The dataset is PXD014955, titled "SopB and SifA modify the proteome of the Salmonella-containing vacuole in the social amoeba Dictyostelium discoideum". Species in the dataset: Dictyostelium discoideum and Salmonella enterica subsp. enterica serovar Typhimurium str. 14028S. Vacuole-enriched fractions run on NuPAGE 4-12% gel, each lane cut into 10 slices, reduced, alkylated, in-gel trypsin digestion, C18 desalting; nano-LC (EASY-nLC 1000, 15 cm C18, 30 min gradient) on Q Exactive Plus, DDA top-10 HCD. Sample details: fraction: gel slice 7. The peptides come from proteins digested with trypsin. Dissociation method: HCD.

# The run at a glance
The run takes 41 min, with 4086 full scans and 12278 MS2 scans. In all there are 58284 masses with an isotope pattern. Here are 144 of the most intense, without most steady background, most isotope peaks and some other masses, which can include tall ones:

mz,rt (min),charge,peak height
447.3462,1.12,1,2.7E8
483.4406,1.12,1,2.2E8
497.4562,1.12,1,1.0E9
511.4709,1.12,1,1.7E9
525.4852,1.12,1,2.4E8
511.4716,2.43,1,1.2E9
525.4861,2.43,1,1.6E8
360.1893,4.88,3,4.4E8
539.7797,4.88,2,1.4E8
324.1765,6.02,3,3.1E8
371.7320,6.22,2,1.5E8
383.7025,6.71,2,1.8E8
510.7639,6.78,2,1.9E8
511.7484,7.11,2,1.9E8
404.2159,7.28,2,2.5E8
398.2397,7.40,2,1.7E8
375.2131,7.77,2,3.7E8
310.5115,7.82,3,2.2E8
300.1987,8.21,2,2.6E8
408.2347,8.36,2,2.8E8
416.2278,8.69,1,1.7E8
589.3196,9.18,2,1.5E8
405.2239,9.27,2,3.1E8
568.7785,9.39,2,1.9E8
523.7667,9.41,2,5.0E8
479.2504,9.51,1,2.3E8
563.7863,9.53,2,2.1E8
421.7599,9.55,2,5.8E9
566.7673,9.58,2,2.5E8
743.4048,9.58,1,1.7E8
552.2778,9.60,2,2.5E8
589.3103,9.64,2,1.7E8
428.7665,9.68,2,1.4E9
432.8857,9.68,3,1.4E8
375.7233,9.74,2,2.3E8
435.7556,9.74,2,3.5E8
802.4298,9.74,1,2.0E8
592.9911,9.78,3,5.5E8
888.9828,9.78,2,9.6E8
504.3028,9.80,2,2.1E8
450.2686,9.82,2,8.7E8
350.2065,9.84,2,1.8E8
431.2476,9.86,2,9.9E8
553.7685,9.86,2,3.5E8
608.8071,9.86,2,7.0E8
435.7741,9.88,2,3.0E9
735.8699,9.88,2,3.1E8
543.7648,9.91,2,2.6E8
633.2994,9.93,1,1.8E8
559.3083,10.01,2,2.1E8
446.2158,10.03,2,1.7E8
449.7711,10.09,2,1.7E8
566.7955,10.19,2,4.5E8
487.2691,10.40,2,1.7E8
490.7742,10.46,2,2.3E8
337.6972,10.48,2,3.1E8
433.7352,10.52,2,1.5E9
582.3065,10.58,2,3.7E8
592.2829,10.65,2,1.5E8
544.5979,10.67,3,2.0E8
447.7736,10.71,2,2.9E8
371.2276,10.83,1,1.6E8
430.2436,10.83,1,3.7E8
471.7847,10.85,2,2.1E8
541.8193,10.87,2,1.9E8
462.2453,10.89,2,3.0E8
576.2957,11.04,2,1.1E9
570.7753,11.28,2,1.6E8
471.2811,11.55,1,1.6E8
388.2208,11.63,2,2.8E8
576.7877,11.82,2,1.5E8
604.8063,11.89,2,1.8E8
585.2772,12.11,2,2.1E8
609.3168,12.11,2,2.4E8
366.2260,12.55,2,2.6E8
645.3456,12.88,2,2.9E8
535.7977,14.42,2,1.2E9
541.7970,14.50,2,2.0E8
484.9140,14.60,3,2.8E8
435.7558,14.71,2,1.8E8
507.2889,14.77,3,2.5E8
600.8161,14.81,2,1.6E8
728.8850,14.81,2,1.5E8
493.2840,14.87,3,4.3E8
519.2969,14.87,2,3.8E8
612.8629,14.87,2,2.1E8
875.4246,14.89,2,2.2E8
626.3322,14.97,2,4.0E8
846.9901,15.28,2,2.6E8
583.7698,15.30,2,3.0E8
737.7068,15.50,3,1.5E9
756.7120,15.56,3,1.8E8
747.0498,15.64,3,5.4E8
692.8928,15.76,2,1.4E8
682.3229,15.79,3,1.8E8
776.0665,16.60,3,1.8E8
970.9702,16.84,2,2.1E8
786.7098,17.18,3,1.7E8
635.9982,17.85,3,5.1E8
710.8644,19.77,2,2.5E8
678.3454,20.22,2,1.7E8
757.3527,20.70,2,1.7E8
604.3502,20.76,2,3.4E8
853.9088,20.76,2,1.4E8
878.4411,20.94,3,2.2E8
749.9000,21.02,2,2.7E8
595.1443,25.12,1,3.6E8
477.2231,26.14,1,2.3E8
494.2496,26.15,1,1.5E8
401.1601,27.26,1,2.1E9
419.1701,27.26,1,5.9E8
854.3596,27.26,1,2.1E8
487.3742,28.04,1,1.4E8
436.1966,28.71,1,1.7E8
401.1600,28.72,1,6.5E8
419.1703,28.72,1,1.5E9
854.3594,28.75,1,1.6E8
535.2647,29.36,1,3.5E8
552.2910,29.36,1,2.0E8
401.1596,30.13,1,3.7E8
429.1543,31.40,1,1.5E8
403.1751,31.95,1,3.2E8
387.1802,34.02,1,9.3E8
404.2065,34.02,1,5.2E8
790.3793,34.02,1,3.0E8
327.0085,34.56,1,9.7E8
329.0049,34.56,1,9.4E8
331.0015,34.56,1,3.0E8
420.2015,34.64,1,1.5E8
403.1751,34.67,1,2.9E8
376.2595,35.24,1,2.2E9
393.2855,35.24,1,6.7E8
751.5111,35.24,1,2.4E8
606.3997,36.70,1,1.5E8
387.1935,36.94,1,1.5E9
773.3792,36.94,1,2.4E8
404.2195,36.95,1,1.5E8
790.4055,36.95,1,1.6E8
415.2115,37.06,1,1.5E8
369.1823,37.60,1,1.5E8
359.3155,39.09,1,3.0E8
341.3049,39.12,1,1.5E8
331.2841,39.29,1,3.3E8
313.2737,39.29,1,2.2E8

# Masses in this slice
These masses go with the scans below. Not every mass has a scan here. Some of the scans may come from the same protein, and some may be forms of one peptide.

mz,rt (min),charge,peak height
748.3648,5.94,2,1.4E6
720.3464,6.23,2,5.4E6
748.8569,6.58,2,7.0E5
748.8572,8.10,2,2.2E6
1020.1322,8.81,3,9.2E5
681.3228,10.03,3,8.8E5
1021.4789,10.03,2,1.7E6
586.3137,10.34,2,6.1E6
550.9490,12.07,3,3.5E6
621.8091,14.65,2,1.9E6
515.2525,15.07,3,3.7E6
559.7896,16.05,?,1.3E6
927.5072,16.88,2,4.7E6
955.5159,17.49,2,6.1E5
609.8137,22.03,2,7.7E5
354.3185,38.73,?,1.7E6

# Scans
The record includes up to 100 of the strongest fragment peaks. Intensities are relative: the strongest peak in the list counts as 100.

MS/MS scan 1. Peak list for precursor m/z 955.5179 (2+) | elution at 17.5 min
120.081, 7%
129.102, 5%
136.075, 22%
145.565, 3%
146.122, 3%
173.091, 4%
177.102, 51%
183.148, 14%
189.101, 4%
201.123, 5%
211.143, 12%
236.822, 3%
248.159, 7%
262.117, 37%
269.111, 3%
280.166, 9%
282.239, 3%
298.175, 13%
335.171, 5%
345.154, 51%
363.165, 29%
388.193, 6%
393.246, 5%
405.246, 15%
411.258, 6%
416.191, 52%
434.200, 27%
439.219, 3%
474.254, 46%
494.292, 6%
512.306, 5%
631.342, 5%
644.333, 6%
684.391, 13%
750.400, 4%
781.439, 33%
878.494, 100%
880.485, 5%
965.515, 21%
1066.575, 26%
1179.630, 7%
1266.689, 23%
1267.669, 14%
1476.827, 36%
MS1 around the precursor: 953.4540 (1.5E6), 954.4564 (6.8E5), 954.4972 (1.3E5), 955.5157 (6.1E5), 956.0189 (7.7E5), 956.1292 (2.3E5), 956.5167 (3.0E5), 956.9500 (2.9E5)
Call: [+57.0215]-FGTAPISITSPPPLPETK
Match probability: 75%
Alternative assignments: n/a
Fragment assignments: 878.494 (y8), 416.191 (b4-H2O), 177.102 (a1), 345.154 (b3-H2O), 474.254 (y4), 262.117 (b2), 1476.827 (y14), 781.439 (y7), 363.165 (b3), 434.200 (b4), 1066.575 (y10), 1266.689 (y12), 965.515 (y9), 405.246 (int PPPL), 183.148 (int PI-CO), 298.175 (int PIS), 684.391 (y6), 211.143 (int PI), 280.166 (int PIS-H2O), 248.159 (y2), 120.081 (F immonium), 411.258 (int PISI), 644.333 (b6), 335.171 (a3), 129.102 (y1-H2O), 201.123 (int IS), 631.342 (int PPPLPE), 512.306 (int PISIT), 173.091 (int TA)

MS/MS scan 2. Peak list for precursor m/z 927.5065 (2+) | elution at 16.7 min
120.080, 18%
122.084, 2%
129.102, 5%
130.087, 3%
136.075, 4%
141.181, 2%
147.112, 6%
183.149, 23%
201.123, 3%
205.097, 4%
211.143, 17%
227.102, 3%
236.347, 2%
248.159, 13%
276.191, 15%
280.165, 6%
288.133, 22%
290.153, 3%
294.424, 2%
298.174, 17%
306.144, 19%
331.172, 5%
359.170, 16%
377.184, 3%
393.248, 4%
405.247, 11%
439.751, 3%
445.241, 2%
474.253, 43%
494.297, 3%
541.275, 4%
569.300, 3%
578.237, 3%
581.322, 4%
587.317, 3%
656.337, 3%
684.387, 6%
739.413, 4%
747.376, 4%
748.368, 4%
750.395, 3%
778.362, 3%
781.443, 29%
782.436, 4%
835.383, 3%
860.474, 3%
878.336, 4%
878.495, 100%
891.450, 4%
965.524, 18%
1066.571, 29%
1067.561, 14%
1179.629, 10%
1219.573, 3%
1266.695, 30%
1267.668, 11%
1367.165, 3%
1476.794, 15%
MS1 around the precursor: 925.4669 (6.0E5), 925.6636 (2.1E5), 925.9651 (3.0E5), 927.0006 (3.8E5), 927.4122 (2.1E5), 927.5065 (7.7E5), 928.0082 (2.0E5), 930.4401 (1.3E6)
Call: FGTAPISITSPPPLPETK with an M+1 precursor
Match probability: 99%
Alternative assignments: n/a
Fragment assignments: 878.495 (y8), 474.253 (y4), 1066.571 (y10), 781.443 (y7), 183.149 (int PI-CO), 288.133 (b3-H2O), 306.144 (b3), 965.524 (y9), 120.080 (F immonium), 211.143 (int PI), 298.174 (int PIS), 359.170 (b4-H2O), 1476.794 (b15), 248.159 (y2), 405.247 (int PPPL), 280.165 (int PIS-H2O), 147.112 (y1), 684.387 (y6), 129.102 (y1-H2O), 205.097 (b2), 581.322 (y11-H2O^2), 656.337 (b7-H2O), 377.184 (b4), 569.300 (b6-H2O), 860.474 (y8-H2O), 130.087 (y1-NH3), 227.102 (int PE), 587.317 (b6), 201.123 (int IS)

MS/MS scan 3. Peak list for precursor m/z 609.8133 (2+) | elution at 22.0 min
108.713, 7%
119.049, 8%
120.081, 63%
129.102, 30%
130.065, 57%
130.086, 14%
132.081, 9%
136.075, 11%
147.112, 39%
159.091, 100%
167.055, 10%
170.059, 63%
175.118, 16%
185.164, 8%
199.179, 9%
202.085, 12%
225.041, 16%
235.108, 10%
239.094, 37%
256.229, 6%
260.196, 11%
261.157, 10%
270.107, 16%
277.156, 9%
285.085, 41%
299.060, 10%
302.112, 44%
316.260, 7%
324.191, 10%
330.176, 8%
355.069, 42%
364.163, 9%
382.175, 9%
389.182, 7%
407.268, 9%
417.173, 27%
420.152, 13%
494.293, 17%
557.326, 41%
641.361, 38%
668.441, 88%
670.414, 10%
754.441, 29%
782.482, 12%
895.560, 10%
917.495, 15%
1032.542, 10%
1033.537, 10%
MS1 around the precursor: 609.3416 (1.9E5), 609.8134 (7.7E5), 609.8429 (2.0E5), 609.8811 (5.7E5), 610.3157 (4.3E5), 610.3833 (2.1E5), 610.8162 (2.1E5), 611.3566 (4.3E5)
Call: WDYIFSFIK
Match probability: 99%
Alternative assignments: n/a
Fragment assignments: 159.091 (W immonium), 120.081 (F immonium), 302.112 (b2), 147.112 (y1), 641.361 (y5), 129.102 (y1-H2O), 754.441 (y6), 494.293 (y4), 130.086 (y1-NH3), 136.075 (Y immonium), 260.196 (y2), 1033.537 (y8 13C), 1032.542 (y8), 382.175 (int FSF), 364.163 (int FSF-H2O), 407.268 (y3)

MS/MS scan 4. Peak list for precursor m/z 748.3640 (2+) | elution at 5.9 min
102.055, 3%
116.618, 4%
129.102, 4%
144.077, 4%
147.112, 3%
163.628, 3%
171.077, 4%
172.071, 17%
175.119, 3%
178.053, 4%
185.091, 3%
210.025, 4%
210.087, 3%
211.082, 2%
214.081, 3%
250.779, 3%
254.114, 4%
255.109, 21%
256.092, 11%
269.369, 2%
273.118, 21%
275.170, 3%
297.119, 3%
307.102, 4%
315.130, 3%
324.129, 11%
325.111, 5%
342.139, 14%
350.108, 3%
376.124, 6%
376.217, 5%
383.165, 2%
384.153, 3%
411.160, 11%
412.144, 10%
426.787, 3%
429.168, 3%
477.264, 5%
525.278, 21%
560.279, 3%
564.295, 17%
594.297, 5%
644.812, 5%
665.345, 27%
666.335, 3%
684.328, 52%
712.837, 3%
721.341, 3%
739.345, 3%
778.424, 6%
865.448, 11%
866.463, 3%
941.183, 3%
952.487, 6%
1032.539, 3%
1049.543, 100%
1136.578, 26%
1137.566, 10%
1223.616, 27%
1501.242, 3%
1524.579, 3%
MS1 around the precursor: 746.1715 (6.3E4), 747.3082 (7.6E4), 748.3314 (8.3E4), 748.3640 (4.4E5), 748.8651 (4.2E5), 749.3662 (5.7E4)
Call: NGTSSPSSITSTTQK
Match probability: 99%
Alternative assignments: n/a
Fragment assignments: 1049.543 (y10), 665.345 (y6), 1223.616 (y12), 1136.578 (y11), 273.118 (b3), 255.109 (b3-H2O), 525.278 (y10^2), 564.295 (y5), 172.071 (b2), 342.139 (b4-H2O), 865.448 (y8), 256.092 (b3-NH3), 778.424 (y7), 952.487 (y9), 477.264 (y4), 376.217 (y3), 144.077 (a2), 129.102 (y1-H2O), 429.168 (b5-H2O), 739.345 (p-H2O^2), 185.091 (int SP), 560.279 (y11-NH3^2), 147.112 (y1), 275.170 (y2)

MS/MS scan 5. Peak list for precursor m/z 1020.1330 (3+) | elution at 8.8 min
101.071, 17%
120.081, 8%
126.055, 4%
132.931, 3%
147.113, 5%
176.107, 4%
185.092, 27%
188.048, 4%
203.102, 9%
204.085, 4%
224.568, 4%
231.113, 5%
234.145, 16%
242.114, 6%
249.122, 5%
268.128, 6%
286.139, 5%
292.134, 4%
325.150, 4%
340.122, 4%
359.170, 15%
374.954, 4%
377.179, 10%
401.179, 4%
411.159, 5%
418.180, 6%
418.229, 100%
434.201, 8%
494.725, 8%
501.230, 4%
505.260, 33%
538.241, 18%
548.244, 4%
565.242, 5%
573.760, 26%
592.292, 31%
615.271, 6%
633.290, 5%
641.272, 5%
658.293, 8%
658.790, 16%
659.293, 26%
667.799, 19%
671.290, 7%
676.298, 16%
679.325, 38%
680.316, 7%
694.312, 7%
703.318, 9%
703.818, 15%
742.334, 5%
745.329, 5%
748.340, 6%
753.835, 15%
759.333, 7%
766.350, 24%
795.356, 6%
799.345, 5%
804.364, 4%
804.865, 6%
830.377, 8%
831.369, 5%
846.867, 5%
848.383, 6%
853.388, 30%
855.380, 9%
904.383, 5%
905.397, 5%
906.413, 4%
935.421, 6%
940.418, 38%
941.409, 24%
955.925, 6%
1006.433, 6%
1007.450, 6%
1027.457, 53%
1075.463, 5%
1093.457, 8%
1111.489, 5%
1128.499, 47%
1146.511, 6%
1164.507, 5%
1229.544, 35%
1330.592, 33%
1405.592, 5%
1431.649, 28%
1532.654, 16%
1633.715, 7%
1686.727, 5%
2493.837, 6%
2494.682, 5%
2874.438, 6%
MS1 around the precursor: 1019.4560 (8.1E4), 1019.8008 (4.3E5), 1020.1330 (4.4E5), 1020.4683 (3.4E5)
Call: FTQGGGGATASASATSATTTTTTSSSSSSSPSSK with an M+2 precursor
Match probability: 99%
Alternative assignments: n/a
Fragment assignments: 418.229 (y4), 1027.457 (y11), 1128.499 (y12), 679.325 (y7), 940.418 (y10), 1229.544 (y13), 505.260 (y5), 1330.592 (y14), 592.292 (y6), 853.388 (y9), 1431.649 (y15), 185.092 (int SP), 659.293 (b8-H2O 13C), 766.350 (y8), 101.071 (Q immonium), 234.145 (y2), 676.298 (b8), 359.170 (b3-H2O), 377.179 (b3), 203.102 (int TT), 830.377 (b10-H2O), 658.293 (b8-H2O), 434.201 (b4), 120.081 (F immonium), 759.333 (b9-H2O), 1633.715 (y17), 848.383 (b10), 748.340 (y8-H2O), 1146.511 (b14-H2O), 615.271 (y13^2), 935.421 (b11), 1111.489 (y12-NH3), 231.113 (b2-H2O), 1164.507 (b14), 249.122 (b2), 147.113 (y1), 1075.463 (b13-H2O), 831.369 (b10-NH3), 548.244 (b6)

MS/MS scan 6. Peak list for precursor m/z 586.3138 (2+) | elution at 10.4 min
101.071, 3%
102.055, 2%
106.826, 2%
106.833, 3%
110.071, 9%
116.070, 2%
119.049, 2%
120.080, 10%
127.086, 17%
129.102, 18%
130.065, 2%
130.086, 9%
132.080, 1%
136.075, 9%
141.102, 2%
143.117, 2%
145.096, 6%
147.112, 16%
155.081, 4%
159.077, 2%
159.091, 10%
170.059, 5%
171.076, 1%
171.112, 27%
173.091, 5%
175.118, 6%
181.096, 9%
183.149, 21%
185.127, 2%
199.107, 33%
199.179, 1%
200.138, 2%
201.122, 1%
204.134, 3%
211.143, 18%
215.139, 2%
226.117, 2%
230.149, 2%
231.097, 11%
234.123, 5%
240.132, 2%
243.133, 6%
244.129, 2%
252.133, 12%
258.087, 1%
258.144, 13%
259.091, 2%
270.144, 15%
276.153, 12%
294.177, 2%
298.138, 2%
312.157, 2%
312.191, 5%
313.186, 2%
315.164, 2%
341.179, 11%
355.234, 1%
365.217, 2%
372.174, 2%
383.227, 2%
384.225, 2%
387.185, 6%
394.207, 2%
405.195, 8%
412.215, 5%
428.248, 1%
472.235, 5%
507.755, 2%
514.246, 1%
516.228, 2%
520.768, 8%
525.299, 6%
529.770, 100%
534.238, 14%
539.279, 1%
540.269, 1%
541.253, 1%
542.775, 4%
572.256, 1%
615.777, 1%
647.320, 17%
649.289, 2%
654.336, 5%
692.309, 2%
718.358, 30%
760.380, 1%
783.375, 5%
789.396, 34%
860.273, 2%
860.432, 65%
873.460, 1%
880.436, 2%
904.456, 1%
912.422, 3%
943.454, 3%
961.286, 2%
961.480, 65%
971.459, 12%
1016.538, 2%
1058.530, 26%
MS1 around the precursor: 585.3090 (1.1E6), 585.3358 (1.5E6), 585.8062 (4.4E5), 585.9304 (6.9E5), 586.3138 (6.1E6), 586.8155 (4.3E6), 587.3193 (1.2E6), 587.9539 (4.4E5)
Call: IPTAAALEEEK
Match probability: 99%
Alternative assignments: n/a
Fragment assignments: 529.770 (y10^2), 860.432 (y8), 961.480 (y9), 789.396 (y7), 199.107 (int PT), 718.358 (y6), 171.112 (int PT-CO), 1058.530 (y10), 183.149 (a2), 129.102 (y1-H2O), 211.143 (b2), 647.320 (y5), 147.112 (y1), 270.144 (int PTA), 534.238 (y4), 258.144 (y2-H2O), 276.153 (y2), 252.133 (int PTA-H2O), 231.097 (int EE-CO), 341.179 (int PTAA), 130.086 (y1-NH3), 181.096 (int PT-H2O), 405.195 (y3), 520.768 (y10-H2O^2), 145.096 (int TA-CO), 387.185 (y3-H2O), 525.299 (b6), 243.133 (int LE), 312.191 (b3), 412.215 (int PTAAA), 173.091 (int TA), 472.235 (y9-H2O^2), 155.081 (int TA-H2O), 102.055 (E immonium), 215.139 (int LE-CO), 383.227 (b4), 259.091 (int EE), 315.164 (int TAAA), 244.129 (int TAA), 226.117 (int TAA-H2O), 516.228 (y4-H2O), 365.217 (b4-H2O), 185.127 (int AL), 372.174 (int LEE), 294.177 (b3-H2O), 355.234 (a4)

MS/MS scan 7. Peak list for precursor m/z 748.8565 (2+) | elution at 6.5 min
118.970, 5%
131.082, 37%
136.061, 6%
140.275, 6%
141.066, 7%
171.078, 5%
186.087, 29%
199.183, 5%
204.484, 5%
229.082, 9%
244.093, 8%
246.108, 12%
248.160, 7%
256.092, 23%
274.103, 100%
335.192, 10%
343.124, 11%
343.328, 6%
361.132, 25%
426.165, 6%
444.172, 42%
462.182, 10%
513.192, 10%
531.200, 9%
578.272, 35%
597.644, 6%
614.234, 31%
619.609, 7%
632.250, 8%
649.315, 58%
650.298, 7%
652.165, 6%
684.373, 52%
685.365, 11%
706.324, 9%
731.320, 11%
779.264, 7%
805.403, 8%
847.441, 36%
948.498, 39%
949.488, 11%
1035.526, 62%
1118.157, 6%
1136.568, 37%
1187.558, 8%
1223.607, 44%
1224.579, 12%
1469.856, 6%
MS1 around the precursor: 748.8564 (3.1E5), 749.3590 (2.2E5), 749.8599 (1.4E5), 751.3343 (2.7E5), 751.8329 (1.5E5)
Call: [+57.0215]-TDSTSTVVANESTK
Match probability: 40%
Alternative assignments: TD[+57.0215]STSTVVANESTK (confidence 35%)
The site of the modification is ambiguous.
Fragment assignments (top candidate): 274.103 (b2), 1035.526 (y10), 649.315 (y6), 1223.607 (y12), 444.172 (b4-H2O), 948.498 (y9), 1136.568 (y11), 131.082 (a1), 847.441 (y8), 578.272 (y5), 186.087 (int AN), 361.132 (b3), 256.092 (b2-H2O), 246.108 (a2), 343.124 (b3-H2O), 731.320 (b7-H2O), 335.192 (y3), 462.182 (b4), 531.200 (b5-H2O), 244.093 (int NE), 632.250 (b6-H2O), 248.160 (y2)

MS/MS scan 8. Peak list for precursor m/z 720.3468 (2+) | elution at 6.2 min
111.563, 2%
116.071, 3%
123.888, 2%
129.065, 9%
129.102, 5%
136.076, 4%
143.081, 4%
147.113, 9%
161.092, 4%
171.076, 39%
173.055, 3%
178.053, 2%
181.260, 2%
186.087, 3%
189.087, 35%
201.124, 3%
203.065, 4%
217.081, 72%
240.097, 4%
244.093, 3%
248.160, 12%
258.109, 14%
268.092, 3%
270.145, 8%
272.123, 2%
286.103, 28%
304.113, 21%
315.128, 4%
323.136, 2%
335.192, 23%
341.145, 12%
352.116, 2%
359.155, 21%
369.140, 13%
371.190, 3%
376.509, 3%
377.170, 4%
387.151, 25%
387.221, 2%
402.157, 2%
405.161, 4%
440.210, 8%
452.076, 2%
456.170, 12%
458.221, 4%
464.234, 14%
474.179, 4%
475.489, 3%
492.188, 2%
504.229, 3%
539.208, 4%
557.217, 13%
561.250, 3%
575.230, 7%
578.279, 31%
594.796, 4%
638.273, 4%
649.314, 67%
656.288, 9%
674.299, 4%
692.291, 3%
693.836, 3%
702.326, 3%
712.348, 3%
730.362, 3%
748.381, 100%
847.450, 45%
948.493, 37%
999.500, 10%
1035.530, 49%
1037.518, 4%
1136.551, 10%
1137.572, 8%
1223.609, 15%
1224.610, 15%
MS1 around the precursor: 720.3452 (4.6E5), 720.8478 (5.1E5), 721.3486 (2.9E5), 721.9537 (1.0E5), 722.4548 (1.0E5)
Call: TDSTSTVVANESTK
Match probability: 99%
Alternative assignments: n/a
Fragment assignments: 748.381 (y7), 217.081 (b2), 649.314 (y6), 1035.530 (y10), 847.450 (y8), 948.493 (y9), 189.087 (a2), 578.279 (y5), 286.103 (b3-H2O), 387.151 (b4-H2O), 335.192 (y3), 304.113 (b3), 1224.610 (y12 13C), 1223.609 (y12), 464.234 (y4), 248.160 (y2), 147.113 (y1), 575.230 (b6-H2O), 129.102 (y1-H2O), 405.161 (b4), 474.179 (b5-H2O), 203.065 (int DS), 315.128 (int ANE), 674.299 (b7-H2O), 201.124 (int TV), 561.250 (y5-NH3), 244.093 (int NE), 186.087 (int AN), 387.221 (int STVV), 492.188 (b5)

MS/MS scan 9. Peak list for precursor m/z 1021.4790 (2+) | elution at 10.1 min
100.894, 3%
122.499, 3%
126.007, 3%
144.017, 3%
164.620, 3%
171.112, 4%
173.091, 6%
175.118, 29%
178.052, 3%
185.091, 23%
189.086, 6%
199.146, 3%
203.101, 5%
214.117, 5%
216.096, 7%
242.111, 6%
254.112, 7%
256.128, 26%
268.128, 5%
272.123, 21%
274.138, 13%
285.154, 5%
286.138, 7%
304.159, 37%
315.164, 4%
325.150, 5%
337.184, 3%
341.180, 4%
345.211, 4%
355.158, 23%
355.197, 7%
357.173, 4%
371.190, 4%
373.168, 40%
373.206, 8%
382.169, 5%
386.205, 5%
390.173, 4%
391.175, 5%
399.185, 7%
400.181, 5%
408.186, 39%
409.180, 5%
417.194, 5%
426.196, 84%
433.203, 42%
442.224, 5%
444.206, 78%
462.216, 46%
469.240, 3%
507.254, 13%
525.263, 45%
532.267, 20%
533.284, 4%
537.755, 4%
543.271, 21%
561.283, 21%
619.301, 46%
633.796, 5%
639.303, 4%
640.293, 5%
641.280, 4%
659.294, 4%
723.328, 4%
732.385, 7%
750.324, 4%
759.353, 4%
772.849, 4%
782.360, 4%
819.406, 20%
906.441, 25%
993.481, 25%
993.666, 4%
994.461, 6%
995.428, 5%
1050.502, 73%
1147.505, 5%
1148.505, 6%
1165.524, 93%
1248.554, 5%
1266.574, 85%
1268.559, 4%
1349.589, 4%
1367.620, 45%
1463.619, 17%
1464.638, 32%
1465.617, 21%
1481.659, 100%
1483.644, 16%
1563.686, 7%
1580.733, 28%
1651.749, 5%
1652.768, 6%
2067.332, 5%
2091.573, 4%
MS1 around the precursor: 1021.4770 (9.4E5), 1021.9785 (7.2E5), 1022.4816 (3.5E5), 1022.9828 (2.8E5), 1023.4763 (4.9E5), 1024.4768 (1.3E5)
Call: STTTAVNTTN[+0.9840]GSSSLSVEER
Match probability: 99%
Alternative assignments: n/a
Fragment assignments: 1481.659 (y14), 1165.524 (y11), 1266.574 (y12), 444.206 (b5-H2O), 1050.502 (y10), 619.301 (y5), 462.216 (b5), 1367.620 (y13), 433.203 (y3), 373.168 (b4-H2O), 304.159 (y2), 1464.638 (y14-NH3), 175.118 (y1), 1580.733 (y15), 256.128 (int TTA-H2O), 993.481 (y9), 906.441 (y8), 185.091 (int TT-H2O), 543.271 (b6-H2O), 561.283 (b6), 272.123 (b3-H2O), 819.406 (y7), 532.267 (y4), 274.138 (int TTA), 373.206 (int TTAV), 732.385 (y6), 1563.686 (y15-NH3), 216.096 (int NT), 189.086 (b2), 1148.505 (y11-NH3), 173.091 (int TA), 1248.554 (y12-H2O), 1651.749 (y16), 203.101 (int TT), 391.175 (b4), 214.117 (int VN), 633.796 (y12^2), 285.154 (int AVN), 1147.505 (y11-H2O), 759.353 (b8-NH3), 315.164 (int VNT), 782.360 (y15-NH3^2), 1349.589 (y13-H2O), 171.112 (int AV)

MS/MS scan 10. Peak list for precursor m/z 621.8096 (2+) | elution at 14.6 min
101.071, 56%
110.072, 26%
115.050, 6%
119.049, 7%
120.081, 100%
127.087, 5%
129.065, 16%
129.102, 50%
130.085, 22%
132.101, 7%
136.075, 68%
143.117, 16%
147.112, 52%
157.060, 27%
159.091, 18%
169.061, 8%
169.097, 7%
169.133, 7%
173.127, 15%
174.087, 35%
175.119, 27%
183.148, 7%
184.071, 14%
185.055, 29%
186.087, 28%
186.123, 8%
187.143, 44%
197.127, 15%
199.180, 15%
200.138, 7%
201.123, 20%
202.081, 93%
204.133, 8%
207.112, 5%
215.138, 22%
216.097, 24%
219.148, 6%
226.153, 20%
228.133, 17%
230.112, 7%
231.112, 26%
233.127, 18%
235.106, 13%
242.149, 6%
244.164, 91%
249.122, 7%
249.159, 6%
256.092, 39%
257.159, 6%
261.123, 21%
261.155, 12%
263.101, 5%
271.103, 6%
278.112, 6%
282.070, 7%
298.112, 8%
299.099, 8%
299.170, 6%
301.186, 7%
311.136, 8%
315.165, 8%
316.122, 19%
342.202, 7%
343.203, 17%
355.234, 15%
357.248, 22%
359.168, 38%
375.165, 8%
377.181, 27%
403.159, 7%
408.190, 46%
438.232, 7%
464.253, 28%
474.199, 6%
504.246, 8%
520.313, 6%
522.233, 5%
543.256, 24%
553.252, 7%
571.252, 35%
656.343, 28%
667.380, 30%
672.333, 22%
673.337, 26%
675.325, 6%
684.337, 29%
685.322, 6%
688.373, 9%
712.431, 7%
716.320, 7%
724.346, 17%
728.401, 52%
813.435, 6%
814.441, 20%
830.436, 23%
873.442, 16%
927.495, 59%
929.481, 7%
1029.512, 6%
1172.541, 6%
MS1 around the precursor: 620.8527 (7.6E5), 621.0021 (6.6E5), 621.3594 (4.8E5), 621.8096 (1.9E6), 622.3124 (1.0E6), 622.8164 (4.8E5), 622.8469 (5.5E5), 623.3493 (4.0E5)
Call: NSNPYFYLPK
Match probability: 99%
Alternative assignments: n/a
Fragment assignments: 120.081 (F immonium), 202.081 (b2), 244.164 (y2), 136.075 (Y immonium), 927.495 (y7), 147.112 (y1), 129.102 (y1-H2O), 408.190 (int PYF), 174.087 (a2), 571.252 (int PYFY), 667.380 (y5), 684.337 (int PYFYL), 185.055 (b2-NH3), 464.253 (y7^2), 830.436 (y6), 357.248 (y3), 130.085 (y1-NH3), 226.153 (y2-H2O), 316.122 (b3), 184.071 (b2-H2O), 299.099 (b3-NH3), 298.112 (b3-H2O), 375.165 (int NPY), 474.199 (int YFY), 520.313 (y4), 522.233 (int NPYF)

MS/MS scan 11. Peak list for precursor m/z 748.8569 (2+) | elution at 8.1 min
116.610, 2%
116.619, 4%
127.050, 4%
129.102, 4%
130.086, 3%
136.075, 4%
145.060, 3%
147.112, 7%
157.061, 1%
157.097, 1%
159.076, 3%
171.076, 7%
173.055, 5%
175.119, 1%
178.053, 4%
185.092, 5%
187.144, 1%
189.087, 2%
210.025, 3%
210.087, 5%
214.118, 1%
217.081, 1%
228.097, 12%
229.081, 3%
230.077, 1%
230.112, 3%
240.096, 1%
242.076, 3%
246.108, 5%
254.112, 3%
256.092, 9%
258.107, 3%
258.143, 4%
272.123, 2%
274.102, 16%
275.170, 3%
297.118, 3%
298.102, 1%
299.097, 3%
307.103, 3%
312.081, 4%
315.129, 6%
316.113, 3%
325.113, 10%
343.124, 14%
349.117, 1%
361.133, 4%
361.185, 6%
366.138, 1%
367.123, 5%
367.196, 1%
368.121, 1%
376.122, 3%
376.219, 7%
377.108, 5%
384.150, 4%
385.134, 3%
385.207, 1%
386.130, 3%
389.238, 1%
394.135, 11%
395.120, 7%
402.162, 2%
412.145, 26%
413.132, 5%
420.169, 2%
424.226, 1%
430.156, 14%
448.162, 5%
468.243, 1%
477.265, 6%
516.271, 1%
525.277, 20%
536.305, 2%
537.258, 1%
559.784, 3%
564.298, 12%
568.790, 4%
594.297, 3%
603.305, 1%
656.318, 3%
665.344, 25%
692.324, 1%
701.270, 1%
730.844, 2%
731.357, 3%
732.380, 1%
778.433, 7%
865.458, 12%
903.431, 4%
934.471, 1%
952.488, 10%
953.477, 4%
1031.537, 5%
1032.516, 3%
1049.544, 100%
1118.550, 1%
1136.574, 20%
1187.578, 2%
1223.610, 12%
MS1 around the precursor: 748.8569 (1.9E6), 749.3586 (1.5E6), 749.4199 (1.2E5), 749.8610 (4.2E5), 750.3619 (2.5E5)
Against scan 4, this peptide measures about 0.99 Da heavier. Recurring here: that scan's y6, y7, y8, y9, y10, y10^2, y11 and y12. Moved by the same mass: scan 4's b2 to 173.055, b3 to 274.102.
Call: N[+0.9840]GTSSPSSITSTTQK
Match probability: 98%
Alternative assignments: n/a
Fragment assignments: 1049.544 (y10), 665.344 (y6), 525.277 (y10^2), 1136.574 (y11), 274.102 (b3), 343.124 (b4-H2O), 430.156 (b5-H2O), 1223.610 (y12), 865.458 (y8), 564.298 (y5), 952.488 (y9), 256.092 (b3-H2O), 778.433 (y7), 147.112 (y1), 376.219 (y3), 171.076 (int TS-H2O), 477.265 (y4), 173.055 (b2), 246.108 (a3), 1031.537 (y10-H2O), 448.162 (b5), 185.092 (int SP), 258.143 (y2-NH3), 129.102 (y1-H2O), 361.133 (b4), 568.790 (y11^2), 145.060 (a2), 230.112 (int TQ), 275.170 (y2), 254.112 (int SSP-H2O), 559.784 (y11-H2O^2), 130.086 (y1-NH3), 159.076 (int GT), 1032.516 (y10-NH3), 189.087 (int TS), 272.123 (int SSP), 420.169 (a5), 516.271 (y10-H2O^2), 157.097 (int SP-CO), 603.305 (y12-H2O^2), 385.207 (int PSSI), 424.226 (y8-H2O^2), 934.471 (y9-H2O), 701.270 (b8-H2O)

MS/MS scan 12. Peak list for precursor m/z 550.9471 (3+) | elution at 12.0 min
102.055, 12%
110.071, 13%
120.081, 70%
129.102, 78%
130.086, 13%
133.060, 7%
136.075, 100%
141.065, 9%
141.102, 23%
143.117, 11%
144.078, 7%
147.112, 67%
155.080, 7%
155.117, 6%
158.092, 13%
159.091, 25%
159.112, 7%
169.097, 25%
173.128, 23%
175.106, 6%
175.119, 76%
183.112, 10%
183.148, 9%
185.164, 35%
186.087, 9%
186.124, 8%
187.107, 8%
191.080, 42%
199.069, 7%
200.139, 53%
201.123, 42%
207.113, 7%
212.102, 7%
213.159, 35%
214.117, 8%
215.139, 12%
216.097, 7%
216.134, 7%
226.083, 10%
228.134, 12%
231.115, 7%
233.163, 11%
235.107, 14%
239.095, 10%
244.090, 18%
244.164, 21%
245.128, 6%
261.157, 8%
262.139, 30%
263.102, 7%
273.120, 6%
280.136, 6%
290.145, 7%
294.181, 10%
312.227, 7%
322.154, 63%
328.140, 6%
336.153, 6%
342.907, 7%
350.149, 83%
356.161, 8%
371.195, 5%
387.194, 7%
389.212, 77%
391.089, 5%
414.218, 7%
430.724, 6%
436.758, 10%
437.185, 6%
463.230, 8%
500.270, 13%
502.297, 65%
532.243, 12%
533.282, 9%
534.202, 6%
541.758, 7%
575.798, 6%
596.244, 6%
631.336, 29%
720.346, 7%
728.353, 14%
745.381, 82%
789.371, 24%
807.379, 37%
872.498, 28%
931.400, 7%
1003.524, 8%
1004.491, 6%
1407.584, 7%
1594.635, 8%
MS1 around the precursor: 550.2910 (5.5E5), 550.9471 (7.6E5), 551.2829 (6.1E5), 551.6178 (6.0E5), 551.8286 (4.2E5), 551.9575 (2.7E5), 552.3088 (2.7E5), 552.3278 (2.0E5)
Call: KEEIYGSVNEIVDR
Match probability: 99%
Alternative assignments: n/a
Fragment assignments: 136.075 (Y immonium), 745.381 (y6), 389.212 (y3), 175.119 (y1), 502.297 (y4), 807.379 (b7), 631.336 (y5), 789.371 (b7-H2O), 728.353 (y6-NH3), 158.092 (y1-NH3), 500.270 (b4), 102.055 (E immonium), 720.346 (b6), 414.218 (y7-NH3^2), 290.145 (y2), 273.120 (y2-NH3)

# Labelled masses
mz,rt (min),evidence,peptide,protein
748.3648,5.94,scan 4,NGTSSPSSITSTTQK,SAP DNA-binding domain-containing protein (Q54WG8)
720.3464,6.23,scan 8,TDSTSTVVANESTK,SAP DNA-binding domain-containing protein (Q54WG8)
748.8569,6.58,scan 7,[+57.0215]-TDSTSTVVANESTK (only a guess),"SAP DNA-binding domain-containing protein (Q54WG8), if the peptide is right"
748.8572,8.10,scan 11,N[+0.9840]GTSSPSSITSTTQK,SAP DNA-binding domain-containing protein (Q54WG8)
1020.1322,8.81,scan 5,FTQGGGGATASASATSATTTTTTSSSSSSSPSSK with an M+2 precursor,SAP DNA-binding domain-containing protein (Q54WG8)
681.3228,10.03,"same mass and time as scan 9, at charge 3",STTTAVNTTN[+0.9840]GSSSLSVEER,SAP DNA-binding domain-containing protein (Q54WG8)
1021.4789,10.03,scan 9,STTTAVNTTN[+0.9840]GSSSLSVEER,SAP DNA-binding domain-containing protein (Q54WG8)
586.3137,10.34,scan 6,IPTAAALEEEK,SAP DNA-binding domain-containing protein (Q54WG8)
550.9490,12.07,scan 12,KEEIYGSVNEIVDR,SAP DNA-binding domain-containing protein (Q54WG8)
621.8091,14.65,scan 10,NSNPYFYLPK,masA
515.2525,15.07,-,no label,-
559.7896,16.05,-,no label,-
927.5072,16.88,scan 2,FGTAPISITSPPPLPETK with an M+1 precursor,SAP DNA-binding domain-containing protein (Q54WG8)
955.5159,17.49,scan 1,[+57.0215]-FGTAPISITSPPPLPETK (uncertain),"SAP DNA-binding domain-containing protein (Q54WG8), if the peptide is right"
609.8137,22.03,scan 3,WDYIFSFIK,masA
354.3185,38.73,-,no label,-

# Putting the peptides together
- Scans 2, 4, 5, 6, 8, 9, 11 and 12: 7 peptides of SAP DNA-binding domain-containing protein (DDB_G0279663, Q54WG8). These scans cover residues 44-72, 124-157, 160-170, 177-194, 207-220 and 233-252 of its 258 residues. Scans 1 and 7 may belong here too.
- Scans 3 and 10: 2 peptides of Malate synthase (masA, Q8T2K9). These scans cover residues 202-211 and 273-281 of its 543 residues.